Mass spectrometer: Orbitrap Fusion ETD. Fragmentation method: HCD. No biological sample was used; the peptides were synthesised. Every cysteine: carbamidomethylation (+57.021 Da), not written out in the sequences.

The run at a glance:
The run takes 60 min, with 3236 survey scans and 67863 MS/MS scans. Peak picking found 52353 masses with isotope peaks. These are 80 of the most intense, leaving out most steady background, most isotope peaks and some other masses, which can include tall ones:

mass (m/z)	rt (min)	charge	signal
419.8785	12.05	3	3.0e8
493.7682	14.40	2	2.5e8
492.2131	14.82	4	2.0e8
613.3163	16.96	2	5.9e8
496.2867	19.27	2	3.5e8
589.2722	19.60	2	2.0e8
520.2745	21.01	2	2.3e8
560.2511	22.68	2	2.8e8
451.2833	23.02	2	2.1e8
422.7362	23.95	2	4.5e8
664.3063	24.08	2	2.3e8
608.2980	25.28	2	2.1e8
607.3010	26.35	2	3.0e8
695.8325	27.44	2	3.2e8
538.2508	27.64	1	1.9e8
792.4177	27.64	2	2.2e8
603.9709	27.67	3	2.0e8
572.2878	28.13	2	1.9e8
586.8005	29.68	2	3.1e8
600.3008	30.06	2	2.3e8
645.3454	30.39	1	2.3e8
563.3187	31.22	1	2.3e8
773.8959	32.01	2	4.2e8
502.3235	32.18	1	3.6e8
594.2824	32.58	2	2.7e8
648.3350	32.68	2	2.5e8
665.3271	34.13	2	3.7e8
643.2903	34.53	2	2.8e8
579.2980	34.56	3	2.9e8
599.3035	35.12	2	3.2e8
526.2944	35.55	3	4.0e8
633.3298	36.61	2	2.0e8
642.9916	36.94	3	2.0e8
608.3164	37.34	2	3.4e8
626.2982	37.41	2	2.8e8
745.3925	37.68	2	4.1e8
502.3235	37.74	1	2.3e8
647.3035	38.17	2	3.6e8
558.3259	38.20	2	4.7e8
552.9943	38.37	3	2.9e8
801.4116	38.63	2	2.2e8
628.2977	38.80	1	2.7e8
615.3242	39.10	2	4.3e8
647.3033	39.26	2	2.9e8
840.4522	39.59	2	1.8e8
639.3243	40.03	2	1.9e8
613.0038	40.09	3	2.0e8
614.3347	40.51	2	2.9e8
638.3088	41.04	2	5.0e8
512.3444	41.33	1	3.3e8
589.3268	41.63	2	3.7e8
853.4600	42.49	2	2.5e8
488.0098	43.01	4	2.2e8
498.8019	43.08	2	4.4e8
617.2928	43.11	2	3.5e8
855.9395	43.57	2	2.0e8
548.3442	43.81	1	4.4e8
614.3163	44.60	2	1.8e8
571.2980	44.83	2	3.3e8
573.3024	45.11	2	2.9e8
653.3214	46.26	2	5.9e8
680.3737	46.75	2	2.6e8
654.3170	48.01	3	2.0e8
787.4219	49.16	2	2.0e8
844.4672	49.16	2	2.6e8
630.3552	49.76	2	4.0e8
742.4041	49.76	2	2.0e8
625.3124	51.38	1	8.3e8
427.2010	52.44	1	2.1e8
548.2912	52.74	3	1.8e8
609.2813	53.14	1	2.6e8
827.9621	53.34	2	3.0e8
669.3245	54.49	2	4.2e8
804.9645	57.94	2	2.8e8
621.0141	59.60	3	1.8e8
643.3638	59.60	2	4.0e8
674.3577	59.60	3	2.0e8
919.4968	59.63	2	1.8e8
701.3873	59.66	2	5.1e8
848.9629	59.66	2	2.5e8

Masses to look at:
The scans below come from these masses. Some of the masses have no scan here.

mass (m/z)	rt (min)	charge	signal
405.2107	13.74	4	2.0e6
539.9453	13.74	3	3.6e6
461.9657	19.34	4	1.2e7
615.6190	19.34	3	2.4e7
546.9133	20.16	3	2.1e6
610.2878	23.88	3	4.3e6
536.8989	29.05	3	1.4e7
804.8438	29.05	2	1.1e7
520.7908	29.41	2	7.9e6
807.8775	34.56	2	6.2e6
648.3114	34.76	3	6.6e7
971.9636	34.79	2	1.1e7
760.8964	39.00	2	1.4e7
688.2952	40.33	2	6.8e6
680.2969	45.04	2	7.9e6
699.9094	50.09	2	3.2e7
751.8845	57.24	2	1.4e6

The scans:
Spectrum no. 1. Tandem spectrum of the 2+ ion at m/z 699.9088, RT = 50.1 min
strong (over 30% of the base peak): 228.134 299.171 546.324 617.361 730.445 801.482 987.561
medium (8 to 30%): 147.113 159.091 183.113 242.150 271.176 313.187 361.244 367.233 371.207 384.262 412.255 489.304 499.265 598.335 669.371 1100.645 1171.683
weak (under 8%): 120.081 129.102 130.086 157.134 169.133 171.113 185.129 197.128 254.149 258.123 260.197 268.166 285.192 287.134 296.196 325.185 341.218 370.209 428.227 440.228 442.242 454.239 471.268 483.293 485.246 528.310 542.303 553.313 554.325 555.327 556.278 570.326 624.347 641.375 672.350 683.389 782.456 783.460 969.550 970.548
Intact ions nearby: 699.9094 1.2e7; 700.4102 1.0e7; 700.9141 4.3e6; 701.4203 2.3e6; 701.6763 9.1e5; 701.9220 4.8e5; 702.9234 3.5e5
Peaks accounted for: {"y9": 987.561, "y8": 801.482, "b4": 299.171, "b3": 228.134, "y7": 730.445, "y6": 617.361, "y5": 546.324, "int. ALAG": 313.187, "b5": 412.255, "y10": 1100.645, "a5": 384.262, "y3": 361.244, "y11": 1171.683, "b6": 598.335, "int. ALW": 371.207, "b7": 669.371, "a4": 271.176, "y1": 147.113, "imm. W": 159.091, "int. AVA": 242.150, "y4": 489.304, "int. ALWA": 442.242, "y2": 260.197, "int. LAGQ": 370.209, "y1-H2O": 129.102, "int. AV": 171.113, "y9-H2O": 969.550, "y1-NH3": 130.086, "b8": 782.456, "int. WA": 258.123, "int. AL": 185.129, "a7": 641.375, "int. AL-CO": 157.134, "int. GQT": 287.134, "y5-H2O": 528.310}
Matches:
1. GAVALWALAGQTLK [0.99]

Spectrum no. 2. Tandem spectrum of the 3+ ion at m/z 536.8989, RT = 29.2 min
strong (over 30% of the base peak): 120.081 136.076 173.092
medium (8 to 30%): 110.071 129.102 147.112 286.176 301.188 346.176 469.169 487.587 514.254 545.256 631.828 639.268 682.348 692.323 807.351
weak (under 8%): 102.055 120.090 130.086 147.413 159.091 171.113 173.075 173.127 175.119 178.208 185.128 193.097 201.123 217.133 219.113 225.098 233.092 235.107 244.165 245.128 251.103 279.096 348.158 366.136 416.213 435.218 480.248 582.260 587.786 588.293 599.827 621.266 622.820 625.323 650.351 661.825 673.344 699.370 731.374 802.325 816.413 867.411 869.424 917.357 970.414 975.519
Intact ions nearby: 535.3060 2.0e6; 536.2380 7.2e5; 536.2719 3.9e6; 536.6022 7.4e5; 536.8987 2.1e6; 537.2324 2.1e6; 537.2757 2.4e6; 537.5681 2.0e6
Peaks accounted for: {"imm. F": 120.081, "imm. Y": 136.076, "b6": 639.268, "y7": 807.351, "y6": 692.323, "y5": 545.256, "y3": 301.188, "imm. H": 110.071, "y1": 147.112, "y1-H2O": 129.102, "b4": 469.169, "int. YD-CO": 251.103, "b2": 225.098, "int. IG": 171.113, "y1-NH3": 130.086, "y8": 970.414, "b8": 917.357, "int. YD": 279.096, "y4": 416.213, "b6-H2O": 621.266, "y2": 244.165, "imm. E": 102.055, "b7": 802.325}
Matches:
1. SHEDIGYDFEDGPK [0.99]

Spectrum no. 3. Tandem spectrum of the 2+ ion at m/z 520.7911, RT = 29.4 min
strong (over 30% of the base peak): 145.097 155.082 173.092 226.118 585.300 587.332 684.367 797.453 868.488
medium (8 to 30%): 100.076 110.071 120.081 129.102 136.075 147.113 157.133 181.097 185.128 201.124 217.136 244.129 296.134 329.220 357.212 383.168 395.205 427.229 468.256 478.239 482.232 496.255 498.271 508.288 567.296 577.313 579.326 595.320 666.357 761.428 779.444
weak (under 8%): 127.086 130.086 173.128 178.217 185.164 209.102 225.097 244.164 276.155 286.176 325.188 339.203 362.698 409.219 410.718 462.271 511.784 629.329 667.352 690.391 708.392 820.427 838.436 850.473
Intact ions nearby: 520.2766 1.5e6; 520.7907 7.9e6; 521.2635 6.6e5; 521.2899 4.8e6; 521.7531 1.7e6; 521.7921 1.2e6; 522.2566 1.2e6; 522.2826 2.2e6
Peaks accounted for: {"b3-H2O": 226.118, "y7": 684.367, "y6": 585.300, "y9": 868.488, "b2-H2O": 155.082, "a2": 145.097, "b2": 173.092, "y8": 797.453, "imm. H": 110.071, "y4": 427.229, "y7-H2O": 666.357, "b3": 244.129, "b4": 357.212, "a4": 329.220, "int. SAH": 296.134, "y2-H2O": 185.128, "y5": 498.271, "int. SAHS": 383.168, "y8-H2O": 779.444, "int. SL": 201.124, "int. VSAH": 395.205, "y4-H2O": 409.219, "int. TAL": 286.176, "int. AH": 209.102, "b9": 838.436, "int. HS": 225.097, "b9-H2O++": 410.718, "p-H2O++": 511.784, "y7-H2O 13C": 667.352, "y9-H2O": 850.473, "int. SL-CO": 173.128, "b9-H2O": 820.427, "b4-H2O": 339.203}
Matches:
1. ATALVSAHSLA [0.99]

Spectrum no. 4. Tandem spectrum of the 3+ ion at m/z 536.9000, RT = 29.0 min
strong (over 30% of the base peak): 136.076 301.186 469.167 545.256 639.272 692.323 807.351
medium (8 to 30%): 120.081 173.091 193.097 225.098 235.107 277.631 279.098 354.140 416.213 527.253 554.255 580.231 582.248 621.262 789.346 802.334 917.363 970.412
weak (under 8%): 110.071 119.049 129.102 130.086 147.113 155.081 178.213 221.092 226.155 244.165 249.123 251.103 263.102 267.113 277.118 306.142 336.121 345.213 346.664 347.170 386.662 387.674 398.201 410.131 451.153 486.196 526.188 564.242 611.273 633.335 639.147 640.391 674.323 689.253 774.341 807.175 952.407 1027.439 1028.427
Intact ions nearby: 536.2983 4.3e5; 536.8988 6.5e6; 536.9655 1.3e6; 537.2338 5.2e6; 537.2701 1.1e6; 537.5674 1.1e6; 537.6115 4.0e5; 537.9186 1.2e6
Same precursor as scan 2 and at about the same time. The peaks in common include scan 2's y1, y2, y3, y4, y5, y6, y7 and y8.
Peaks accounted for: {"imm. Y": 136.076, "y7": 807.351, "b6": 639.272, "y6": 692.323, "y3": 301.186, "b4": 469.167, "y5": 545.256, "imm. F": 120.081, "y4": 416.213, "b2": 225.098, "b5": 582.248, "int. GY-CO": 193.097, "int. DF-CO": 235.107, "b8": 917.363, "a5": 554.255, "b7": 802.334, "b6-H2O": 621.262, "int. YD": 279.098, "y7-H2O": 789.346, "b3": 354.140, "y8": 970.412, "y2": 244.165, "y6++": 346.664, "int. GY": 221.092, "a6": 611.273, "imm. H": 110.071, "y1-H2O": 129.102, "int. YD-CO": 251.103, "y1": 147.113, "b4-H2O": 451.153, "int. GYD": 336.121, "y9": 1027.439, "y6++ 13C": 347.170, "b5-H2O": 564.242, "y1-NH3": 130.086, "a7": 774.341, "int. HE": 267.113, "int. DF": 263.102, "y8-H2O": 952.407, "y9 13C": 1028.427, "int. GP": 155.081, "y2-H2O": 226.155, "y4-H2O": 398.201, "int. FE-CO": 249.123, "int. FE": 277.118}
Matches:
1. SHEDIGYDFEDGPK [0.99]

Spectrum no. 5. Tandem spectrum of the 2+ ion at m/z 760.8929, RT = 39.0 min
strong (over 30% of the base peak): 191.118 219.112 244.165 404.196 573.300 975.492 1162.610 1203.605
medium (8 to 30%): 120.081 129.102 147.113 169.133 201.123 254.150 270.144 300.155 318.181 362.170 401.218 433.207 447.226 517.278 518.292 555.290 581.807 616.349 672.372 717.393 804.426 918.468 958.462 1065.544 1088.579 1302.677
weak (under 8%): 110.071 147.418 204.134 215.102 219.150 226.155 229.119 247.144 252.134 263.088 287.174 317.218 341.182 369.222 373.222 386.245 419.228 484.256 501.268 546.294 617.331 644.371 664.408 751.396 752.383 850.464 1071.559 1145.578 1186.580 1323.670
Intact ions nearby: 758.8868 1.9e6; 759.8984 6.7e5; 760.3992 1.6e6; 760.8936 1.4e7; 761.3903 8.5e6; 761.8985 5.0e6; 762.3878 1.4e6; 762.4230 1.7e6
Peaks accounted for: {"y9": 975.492, "b2": 219.112, "a2": 191.118, "y3": 404.196, "y11": 1203.605, "y2": 244.165, "b4": 433.207, "y4": 517.278, "y7": 804.426, "y8": 918.468, "imm. F": 120.081, "y10": 1088.579, "y6": 717.393, "y12": 1302.677, "int. FVD": 362.170, "b3": 318.181, "y5": 616.349, "int. TV": 201.123, "y9-NH3": 958.462, "y1": 147.113, "a5": 518.292, "y1-H2O": 129.102, "int. DL": 229.119, "y2-H2O": 226.155, "int. FV": 247.144, "int. FV-CO": 219.150, "b5": 546.294, "int. VD": 215.102, "p-NH3++": 752.383, "y10-NH3": 1071.559, "y11-NH3": 1186.580}
Matches:
1. AFVDLGNSTVICPK [0.99]

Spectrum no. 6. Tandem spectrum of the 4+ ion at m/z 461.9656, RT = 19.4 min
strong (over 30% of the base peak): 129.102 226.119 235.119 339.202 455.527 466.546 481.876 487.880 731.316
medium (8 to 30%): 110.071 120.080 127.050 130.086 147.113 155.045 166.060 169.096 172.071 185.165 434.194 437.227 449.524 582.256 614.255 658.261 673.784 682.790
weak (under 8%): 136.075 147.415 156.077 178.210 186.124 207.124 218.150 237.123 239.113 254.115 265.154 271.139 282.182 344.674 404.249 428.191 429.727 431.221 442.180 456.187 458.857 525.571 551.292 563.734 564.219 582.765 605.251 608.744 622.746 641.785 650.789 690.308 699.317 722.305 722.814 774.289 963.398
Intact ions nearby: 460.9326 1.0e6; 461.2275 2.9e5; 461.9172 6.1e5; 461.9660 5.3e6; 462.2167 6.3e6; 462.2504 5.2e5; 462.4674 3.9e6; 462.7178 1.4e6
Peaks accounted for: {"y12+++": 487.880, "int. PH": 235.119, "y11+++": 455.527, "y1-H2O": 129.102, "y12++": 731.316, "y10++": 614.255, "b2": 172.071, "y11++": 682.790, "y1": 147.113, "imm. H": 110.071, "b2-NH3": 155.045, "y10-CH4SO++": 582.256, "y1-NH3": 130.086, "y11-H2O++": 673.784, "y2": 218.150, "y11-CH4SO++": 650.789, "imm. Y": 136.075, "y10-H2O++": 605.251, "int. PH-CO": 207.124, "y12-CH4SO++": 699.317, "y13+++": 525.571, "y9++": 563.734, "y12-H2O++ 13C": 722.814, "y10-CH4SO++ 13C": 582.765, "b3": 271.139, "y12-H2O++": 722.305, "y5": 551.292, "y6++": 344.674, "int. HT": 239.113, "y8": 963.398, "y4": 404.249, "b3-NH3": 254.115, "int. PHTYCD": 774.289}
Matches:
1. GNVIPHTYCDHM(+15.99)SVAK [0.99]

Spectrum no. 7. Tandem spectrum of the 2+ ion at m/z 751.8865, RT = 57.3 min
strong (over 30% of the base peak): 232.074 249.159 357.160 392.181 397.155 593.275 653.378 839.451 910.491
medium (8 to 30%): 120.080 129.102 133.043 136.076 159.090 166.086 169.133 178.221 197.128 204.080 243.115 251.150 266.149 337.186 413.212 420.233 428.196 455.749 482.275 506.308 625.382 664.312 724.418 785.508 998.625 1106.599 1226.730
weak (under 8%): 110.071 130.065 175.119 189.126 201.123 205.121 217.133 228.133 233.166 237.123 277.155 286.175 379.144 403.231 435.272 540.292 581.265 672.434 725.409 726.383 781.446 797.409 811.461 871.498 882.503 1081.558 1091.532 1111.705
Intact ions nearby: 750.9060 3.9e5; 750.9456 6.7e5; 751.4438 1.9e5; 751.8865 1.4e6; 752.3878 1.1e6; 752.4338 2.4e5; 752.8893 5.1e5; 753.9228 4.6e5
Peaks accounted for: {"b8": 910.491, "int. PVC": 357.160, "y5": 593.275, "b6": 653.378, "int. CA": 232.074, "y3": 397.155, "b7": 839.451, "imm. F": 120.080, "int. PV-CO": 169.133, "int. APVC": 428.196, "b5": 506.308, "int. CA-CO": 204.080, "b8++": 455.749, "y1": 166.086, "int. PV": 197.128, "imm. C(cam)": 133.043, "b2": 251.150, "a6": 625.382, "y6": 664.312, "b7++": 420.233, "imm. W": 159.090, "y2": 237.123, "a7": 811.461, "y3-H2O": 379.144, "imm. H": 110.071, "b4": 435.272, "a8": 882.503, "int. IAAF": 403.231}
Matches:
1. HLIAAFWAPVCAF [0.99]

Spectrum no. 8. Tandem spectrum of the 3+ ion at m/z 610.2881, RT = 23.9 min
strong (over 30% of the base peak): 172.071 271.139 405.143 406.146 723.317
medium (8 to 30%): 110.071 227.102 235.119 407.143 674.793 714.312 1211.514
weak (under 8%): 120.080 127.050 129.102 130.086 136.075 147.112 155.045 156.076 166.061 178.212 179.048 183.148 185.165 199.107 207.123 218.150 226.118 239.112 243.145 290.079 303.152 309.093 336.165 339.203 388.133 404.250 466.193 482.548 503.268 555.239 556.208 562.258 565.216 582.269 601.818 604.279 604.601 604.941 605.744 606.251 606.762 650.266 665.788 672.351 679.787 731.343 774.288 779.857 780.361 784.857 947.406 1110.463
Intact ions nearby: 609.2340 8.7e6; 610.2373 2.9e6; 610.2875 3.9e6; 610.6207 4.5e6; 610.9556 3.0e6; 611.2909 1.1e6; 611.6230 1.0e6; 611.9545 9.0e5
Relative to scan 6, this peptide measures about 15.99 Da lighter. The peaks in common include that scan's b2, b3, y1, y2 and y4. Moved by the same mass, divided by the ion's charge: scan 6's y8 to 947.406, y11++ to 674.793, y12++ to 723.317.
Peaks accounted for: {"y12++": 723.317, "b3": 271.139, "b2": 172.071, "y12-H2O++": 714.312, "y11++": 674.793, "y10": 1211.514, "imm. H": 110.071, "y1-H2O": 129.102, "a3": 243.145, "y11-H2O++": 665.788, "y1": 147.112, "y2": 218.150, "y6": 672.351, "imm. Y": 136.075, "b2-NH3": 155.045, "y13++ 13C": 780.361, "y1-NH3": 130.086, "y13++": 779.857, "y9": 1110.463, "y4": 404.250, "y8": 947.406, "int. PHTYCD": 774.288, "p-H2O+++": 604.279, "int. PHT": 336.165}
Matches:
1. GNVIPHTYCDHMSVAK [0.99]

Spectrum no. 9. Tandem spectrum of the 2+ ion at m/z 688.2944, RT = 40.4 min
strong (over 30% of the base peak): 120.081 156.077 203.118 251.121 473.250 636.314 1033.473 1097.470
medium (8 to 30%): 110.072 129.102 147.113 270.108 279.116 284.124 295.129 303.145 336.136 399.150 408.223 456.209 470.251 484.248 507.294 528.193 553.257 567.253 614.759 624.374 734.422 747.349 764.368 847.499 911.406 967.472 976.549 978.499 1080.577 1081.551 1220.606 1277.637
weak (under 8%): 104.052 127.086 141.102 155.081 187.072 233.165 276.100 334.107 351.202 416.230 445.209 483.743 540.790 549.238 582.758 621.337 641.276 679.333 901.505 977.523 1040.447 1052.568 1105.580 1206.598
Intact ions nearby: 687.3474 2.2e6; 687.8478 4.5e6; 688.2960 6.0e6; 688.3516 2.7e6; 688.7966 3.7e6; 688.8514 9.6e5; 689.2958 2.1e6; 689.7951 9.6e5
Peaks accounted for: {"a2": 251.121, "y9": 1097.470, "imm. F": 120.081, "y1": 156.077, "y4": 473.250, "y9-CH4SO": 1033.473, "y5": 636.314, "y2": 303.145, "y7": 911.406, "b2": 279.116, "y10++": 614.759, "imm. H": 110.072, "y6-NH3": 747.349, "y6": 764.368, "b3": 336.136, "y7++": 456.209, "y9++": 549.238, "int. GEM(+15.99)": 334.107, "y8": 1040.447, "y3": 416.230, "imm. M": 104.052, "y10-CH4SO++": 582.758, "int. M(+15.99)Q": 276.100, "int. GE": 187.072}
Matches:
1. FMGEM(+15.99)QYGLFH [0.99]

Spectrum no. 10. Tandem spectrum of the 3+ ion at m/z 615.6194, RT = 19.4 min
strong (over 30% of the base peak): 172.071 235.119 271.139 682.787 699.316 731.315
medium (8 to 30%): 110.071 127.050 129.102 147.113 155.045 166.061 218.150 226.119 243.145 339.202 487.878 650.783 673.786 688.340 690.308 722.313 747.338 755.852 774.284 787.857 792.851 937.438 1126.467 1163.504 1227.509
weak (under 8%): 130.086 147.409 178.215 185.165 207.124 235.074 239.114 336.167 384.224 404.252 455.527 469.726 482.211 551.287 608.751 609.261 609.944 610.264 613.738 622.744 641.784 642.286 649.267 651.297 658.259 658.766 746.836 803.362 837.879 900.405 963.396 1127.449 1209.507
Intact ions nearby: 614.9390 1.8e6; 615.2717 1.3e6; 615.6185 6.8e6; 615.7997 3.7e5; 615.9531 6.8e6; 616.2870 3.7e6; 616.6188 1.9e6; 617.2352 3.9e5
The same neutral mass as scan 6, at another charge and at about the same time. Recurring here: scan 6's b3, y1, y2, y4, y5, y8, y11++ and y12++.
Peaks accounted for: {"y12++": 731.315, "b3": 271.139, "b2": 172.071, "int. PH": 235.119, "y12-CH4SO++": 699.316, "y11++": 682.787, "y12-H2O++": 722.313, "y13++": 787.857, "y10": 1227.509, "a3": 243.145, "b2-NH3": 155.045, "y1": 147.113, "y13-CH4SO++": 755.852, "y10-CH4SO": 1163.504, "y1-H2O": 129.102, "y2": 218.150, "int. PHTYCD": 774.284, "y6": 688.340, "y11-CH4SO++": 650.783, "y11-H2O++": 673.786, "imm. H": 110.071, "y9": 1126.467, "int. PH-CO": 207.124, "int. HT": 239.114, "y8": 963.396, "int. M(+15.99)S": 235.074, "b4": 384.224, "p-NH3+++": 609.944, "y4": 404.252, "y8++": 482.211, "y1-NH3": 130.086, "y5": 551.287, "y10-H2O": 1209.507, "y6-NH3++": 336.167, "y7": 803.362}
Matches:
1. GNVIPHTYCDHM(+15.99)SVAK [0.99]

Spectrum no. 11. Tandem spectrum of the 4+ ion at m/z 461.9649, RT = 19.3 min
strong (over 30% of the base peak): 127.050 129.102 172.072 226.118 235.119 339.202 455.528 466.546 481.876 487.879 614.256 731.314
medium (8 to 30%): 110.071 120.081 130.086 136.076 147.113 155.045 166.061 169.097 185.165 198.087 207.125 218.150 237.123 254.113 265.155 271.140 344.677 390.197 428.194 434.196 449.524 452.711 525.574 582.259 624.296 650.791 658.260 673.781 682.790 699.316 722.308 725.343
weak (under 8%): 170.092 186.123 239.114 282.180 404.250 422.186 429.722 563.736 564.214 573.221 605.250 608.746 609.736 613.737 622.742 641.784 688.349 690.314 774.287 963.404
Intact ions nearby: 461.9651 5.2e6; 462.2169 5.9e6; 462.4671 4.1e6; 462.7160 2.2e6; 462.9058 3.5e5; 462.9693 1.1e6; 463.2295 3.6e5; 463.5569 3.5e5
The same precursor as scan 6 and at about the same time. The peaks in common include that scan's y8, y9++, y10++, y11++, y11+++, y12++, y12+++ and y13+++.
Peaks accounted for: {"y12+++": 487.879, "int. PH": 235.119, "b2": 172.072, "y11+++": 455.528, "y10++": 614.256, "y1-H2O": 129.102, "y12++": 731.314, "y1": 147.113, "imm. H": 110.071, "b2-NH3": 155.045, "y11++": 682.790, "y1-NH3": 130.086, "y10-CH4SO++": 582.259, "y2": 218.150, "imm. Y": 136.076, "y11-CH4SO++": 650.791, "b3": 271.140, "y12-CH4SO++": 699.316, "y11-H2O++": 673.781, "y12-H2O++": 722.308, "y13+++": 525.574, "y6++": 344.677, "b3-NH3": 254.113, "int. PH-CO": 207.125, "y10-H2O++": 605.250, "y6": 688.349, "y9++": 563.736, "y4": 404.250, "int. HT": 239.114, "y8": 963.404, "int. PHTYCD": 774.287}
Matches:
1. GNVIPHTYCDHM(+15.99)SVAK [0.99]

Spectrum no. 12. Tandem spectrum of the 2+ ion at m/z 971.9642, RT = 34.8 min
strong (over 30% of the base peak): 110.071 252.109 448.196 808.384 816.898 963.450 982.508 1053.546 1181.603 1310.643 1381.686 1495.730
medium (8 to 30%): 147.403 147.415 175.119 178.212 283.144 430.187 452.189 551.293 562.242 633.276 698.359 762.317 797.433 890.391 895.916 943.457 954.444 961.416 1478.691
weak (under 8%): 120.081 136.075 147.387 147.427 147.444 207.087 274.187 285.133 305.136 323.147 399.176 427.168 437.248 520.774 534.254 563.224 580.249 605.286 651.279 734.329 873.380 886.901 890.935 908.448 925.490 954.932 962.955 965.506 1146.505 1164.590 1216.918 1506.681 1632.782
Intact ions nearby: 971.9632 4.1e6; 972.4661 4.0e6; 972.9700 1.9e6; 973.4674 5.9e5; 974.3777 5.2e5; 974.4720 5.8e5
Peaks accounted for: {"y14++": 816.898, "b3": 448.196, "y13": 1495.730, "y8": 982.508, "y12": 1381.686, "imm. H": 110.071, "y10": 1181.603, "y11": 1310.643, "y9": 1053.546, "int. HN": 252.109, "y14-NH3++": 808.384, "p-NH3++": 963.450, "y5": 698.359, "y1": 175.119, "b5": 633.276, "b4": 562.242, "b7": 890.391, "b3-H2O": 430.187, "y6": 797.433, "y4": 551.293, "y13-NH3": 1478.691, "b6": 762.317, "b8": 961.416, "a2": 283.144, "int. HNAE": 452.189, "int. HNA": 323.147, "int. FH": 285.133, "p-H2O++": 962.955, "a5": 605.286, "a4": 534.254, "y10-NH3": 1164.590, "imm. Y": 136.075, "y7": 925.490, "int. FHN": 399.176, "y3": 437.248, "y2": 274.187, "b13": 1506.681, "b10": 1146.505, "y14": 1632.782, "y7-NH3": 908.448, "a6": 734.329, "imm. F": 120.081}
Matches:
1. YFHNAEQAGQVFNYVR [0.99]

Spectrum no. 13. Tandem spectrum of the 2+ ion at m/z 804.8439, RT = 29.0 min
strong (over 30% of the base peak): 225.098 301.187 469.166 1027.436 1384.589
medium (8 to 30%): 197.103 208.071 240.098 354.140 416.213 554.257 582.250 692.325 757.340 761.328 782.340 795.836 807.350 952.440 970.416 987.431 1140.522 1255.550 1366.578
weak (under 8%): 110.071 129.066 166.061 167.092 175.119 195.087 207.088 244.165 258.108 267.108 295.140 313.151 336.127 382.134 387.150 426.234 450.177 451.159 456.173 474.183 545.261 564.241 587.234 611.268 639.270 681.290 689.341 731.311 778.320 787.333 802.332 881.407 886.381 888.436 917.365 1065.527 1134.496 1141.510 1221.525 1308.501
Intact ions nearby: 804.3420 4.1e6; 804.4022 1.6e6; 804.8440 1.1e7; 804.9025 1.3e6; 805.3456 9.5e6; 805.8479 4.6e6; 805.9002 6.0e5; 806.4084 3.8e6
The same neutral mass as scan 2, in a different charge state and at about the same time. Shared peaks include scan 2's b8, y2, y3, y4, y5, y6, y7 and y8.
Peaks accounted for: {"b2": 225.098, "y9": 1027.436, "y3": 301.187, "b4": 469.166, "y12": 1384.589, "b3": 354.140, "y11": 1255.550, "y13++": 761.328, "y10": 1140.522, "b5": 582.250, "y6": 692.325, "y4": 416.213, "a2": 197.103, "p-H2O++": 795.836, "a5": 554.257, "y7": 807.350, "y8": 970.416, "y12-H2O": 1366.578, "y2": 244.165, "imm. H": 110.071, "b3-H2O": 336.127, "y5": 545.261, "b8-H2O++": 450.177, "y10 13C": 1141.510, "b2-H2O": 207.088, "b6": 639.270, "int. HE": 267.108, "b8": 917.365, "int. HED": 382.134, "b5-H2O": 564.241, "b11": 1308.501, "b7": 802.332, "b4-H2O": 451.159}
Matches:
1. SHEDIGYDFEDGPK [0.99]

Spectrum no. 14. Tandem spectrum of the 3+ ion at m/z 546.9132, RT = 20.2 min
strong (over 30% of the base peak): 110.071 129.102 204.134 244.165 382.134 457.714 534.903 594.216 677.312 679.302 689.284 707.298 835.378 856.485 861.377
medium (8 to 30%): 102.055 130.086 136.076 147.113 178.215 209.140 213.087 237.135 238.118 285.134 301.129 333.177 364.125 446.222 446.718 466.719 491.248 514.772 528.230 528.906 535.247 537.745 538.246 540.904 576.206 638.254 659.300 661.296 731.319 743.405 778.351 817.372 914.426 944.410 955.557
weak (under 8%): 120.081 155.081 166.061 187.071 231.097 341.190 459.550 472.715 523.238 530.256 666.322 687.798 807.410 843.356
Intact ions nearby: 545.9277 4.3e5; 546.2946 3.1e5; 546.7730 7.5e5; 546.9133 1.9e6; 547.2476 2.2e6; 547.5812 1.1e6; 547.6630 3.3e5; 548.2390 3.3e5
Peaks accounted for: none
Matches: unassigned

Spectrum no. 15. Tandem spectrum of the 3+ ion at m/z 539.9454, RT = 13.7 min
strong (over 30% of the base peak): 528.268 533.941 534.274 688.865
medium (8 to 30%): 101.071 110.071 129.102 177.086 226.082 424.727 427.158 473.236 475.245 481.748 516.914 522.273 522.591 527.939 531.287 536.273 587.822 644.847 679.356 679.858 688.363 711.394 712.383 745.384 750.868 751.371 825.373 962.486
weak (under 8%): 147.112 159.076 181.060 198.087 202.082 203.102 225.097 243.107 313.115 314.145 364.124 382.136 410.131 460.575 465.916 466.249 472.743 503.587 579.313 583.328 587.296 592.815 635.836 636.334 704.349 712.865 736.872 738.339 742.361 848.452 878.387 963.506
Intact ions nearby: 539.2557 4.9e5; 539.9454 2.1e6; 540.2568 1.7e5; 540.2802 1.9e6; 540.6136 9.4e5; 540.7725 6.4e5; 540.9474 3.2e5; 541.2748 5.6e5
Peaks accounted for: {"p-NH3+++": 534.274, "p-H2O+++": 533.941, "y12++ 13C": 688.865, "y9++": 531.287, "y12++": 688.363, "y10++": 587.822, "y8++": 481.748, "y9-H2O++": 522.273, "y11++": 644.847, "b2-NH3": 226.082, "imm. H": 110.071, "y2": 177.086, "int. NHQR": 536.273, "y12-NH3++": 679.858, "y13++": 745.384, "y8": 962.486, "y6": 711.394, "y12-H2O++": 679.356, "a1": 101.071, "b4-NH3": 427.158, "y8-NH3++": 473.236, "y7++": 424.727, "y3": 314.145, "y7": 848.452, "b12-NH3++": 712.865, "int. NS": 202.082, "y13-NH3++": 736.872, "y11-NH3++": 636.334, "y10-NH3++": 579.313, "y11-H2O++": 635.836, "y8-H2O++": 472.743, "y5": 583.328, "b2-H2O": 225.097, "b2": 243.107, "b3-NH3": 313.115, "b10-H2O++": 587.296, "y2-H2O": 159.076, "y8 13C": 963.506}
Matches:
1. QNSNLVNHQRIHTG [0.99]

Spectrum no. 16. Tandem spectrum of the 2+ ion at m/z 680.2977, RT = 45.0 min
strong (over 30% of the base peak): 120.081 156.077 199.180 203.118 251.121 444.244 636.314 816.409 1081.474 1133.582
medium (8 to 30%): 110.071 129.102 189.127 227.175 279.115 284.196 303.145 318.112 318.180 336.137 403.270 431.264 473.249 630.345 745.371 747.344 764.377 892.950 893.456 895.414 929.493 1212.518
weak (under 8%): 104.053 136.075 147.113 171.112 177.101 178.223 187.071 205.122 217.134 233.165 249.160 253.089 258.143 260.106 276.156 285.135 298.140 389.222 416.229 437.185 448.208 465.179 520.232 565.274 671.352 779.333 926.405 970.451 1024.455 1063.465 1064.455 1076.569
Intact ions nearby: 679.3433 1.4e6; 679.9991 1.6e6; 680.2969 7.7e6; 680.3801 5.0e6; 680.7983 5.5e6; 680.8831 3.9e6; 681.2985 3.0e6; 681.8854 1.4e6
Compared with scan 9, this peptide measures about 15.99 Da lighter. Shared peaks include scan 9's b2, b3, y1, y2, y3, y4, y5 and y6. Shifted by that mass, divided by the ion's charge: that scan's y7 to 895.414, y7++ to 448.208, y8 to 1024.455, y9 to 1081.474.
Peaks accounted for: {"a2": 251.121, "y9": 1081.474, "imm. F": 120.081, "y1": 156.077, "y5": 636.314, "y7": 895.414, "y2": 303.145, "y4": 473.249, "b2": 279.115, "int. MGE": 318.112, "y6-NH3": 747.344, "int. GLF": 318.180, "b3": 336.137, "imm. H": 110.071, "y10": 1212.518, "y6": 764.377, "imm. Y": 136.075, "imm. M": 104.053, "b4": 465.179, "int. GE": 187.071, "y3": 416.229, "int. MQ": 260.106, "y8": 1024.455, "a4": 437.185, "y9-H2O": 1063.465, "y2-H2O": 285.135, "int. GL": 171.112, "y7++": 448.208, "y9-NH3": 1064.455}
Matches:
1. FMGEMQYGLFH [0.99]

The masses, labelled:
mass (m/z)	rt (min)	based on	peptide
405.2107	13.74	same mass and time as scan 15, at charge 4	QNSNLVNHQRIHTG
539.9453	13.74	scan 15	QNSNLVNHQRIHTG
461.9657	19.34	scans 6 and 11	GNVIPHTYCDHM(+15.99)SVAK
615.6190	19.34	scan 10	GNVIPHTYCDHM(+15.99)SVAK
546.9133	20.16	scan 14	unknown
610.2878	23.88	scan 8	GNVIPHTYCDHMSVAK
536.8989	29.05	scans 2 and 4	SHEDIGYDFEDGPK
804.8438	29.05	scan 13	SHEDIGYDFEDGPK
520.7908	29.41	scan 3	ATALVSAHSLA
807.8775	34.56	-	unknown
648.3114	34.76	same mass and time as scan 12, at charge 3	YFHNAEQAGQVFNYVR
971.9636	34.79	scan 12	YFHNAEQAGQVFNYVR
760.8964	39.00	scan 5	AFVDLGNSTVICPK
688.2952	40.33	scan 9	FMGEM(+15.99)QYGLFH
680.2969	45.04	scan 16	FMGEMQYGLFH
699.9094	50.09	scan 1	GAVALWALAGQTLK
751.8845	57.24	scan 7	HLIAAFWAPVCAF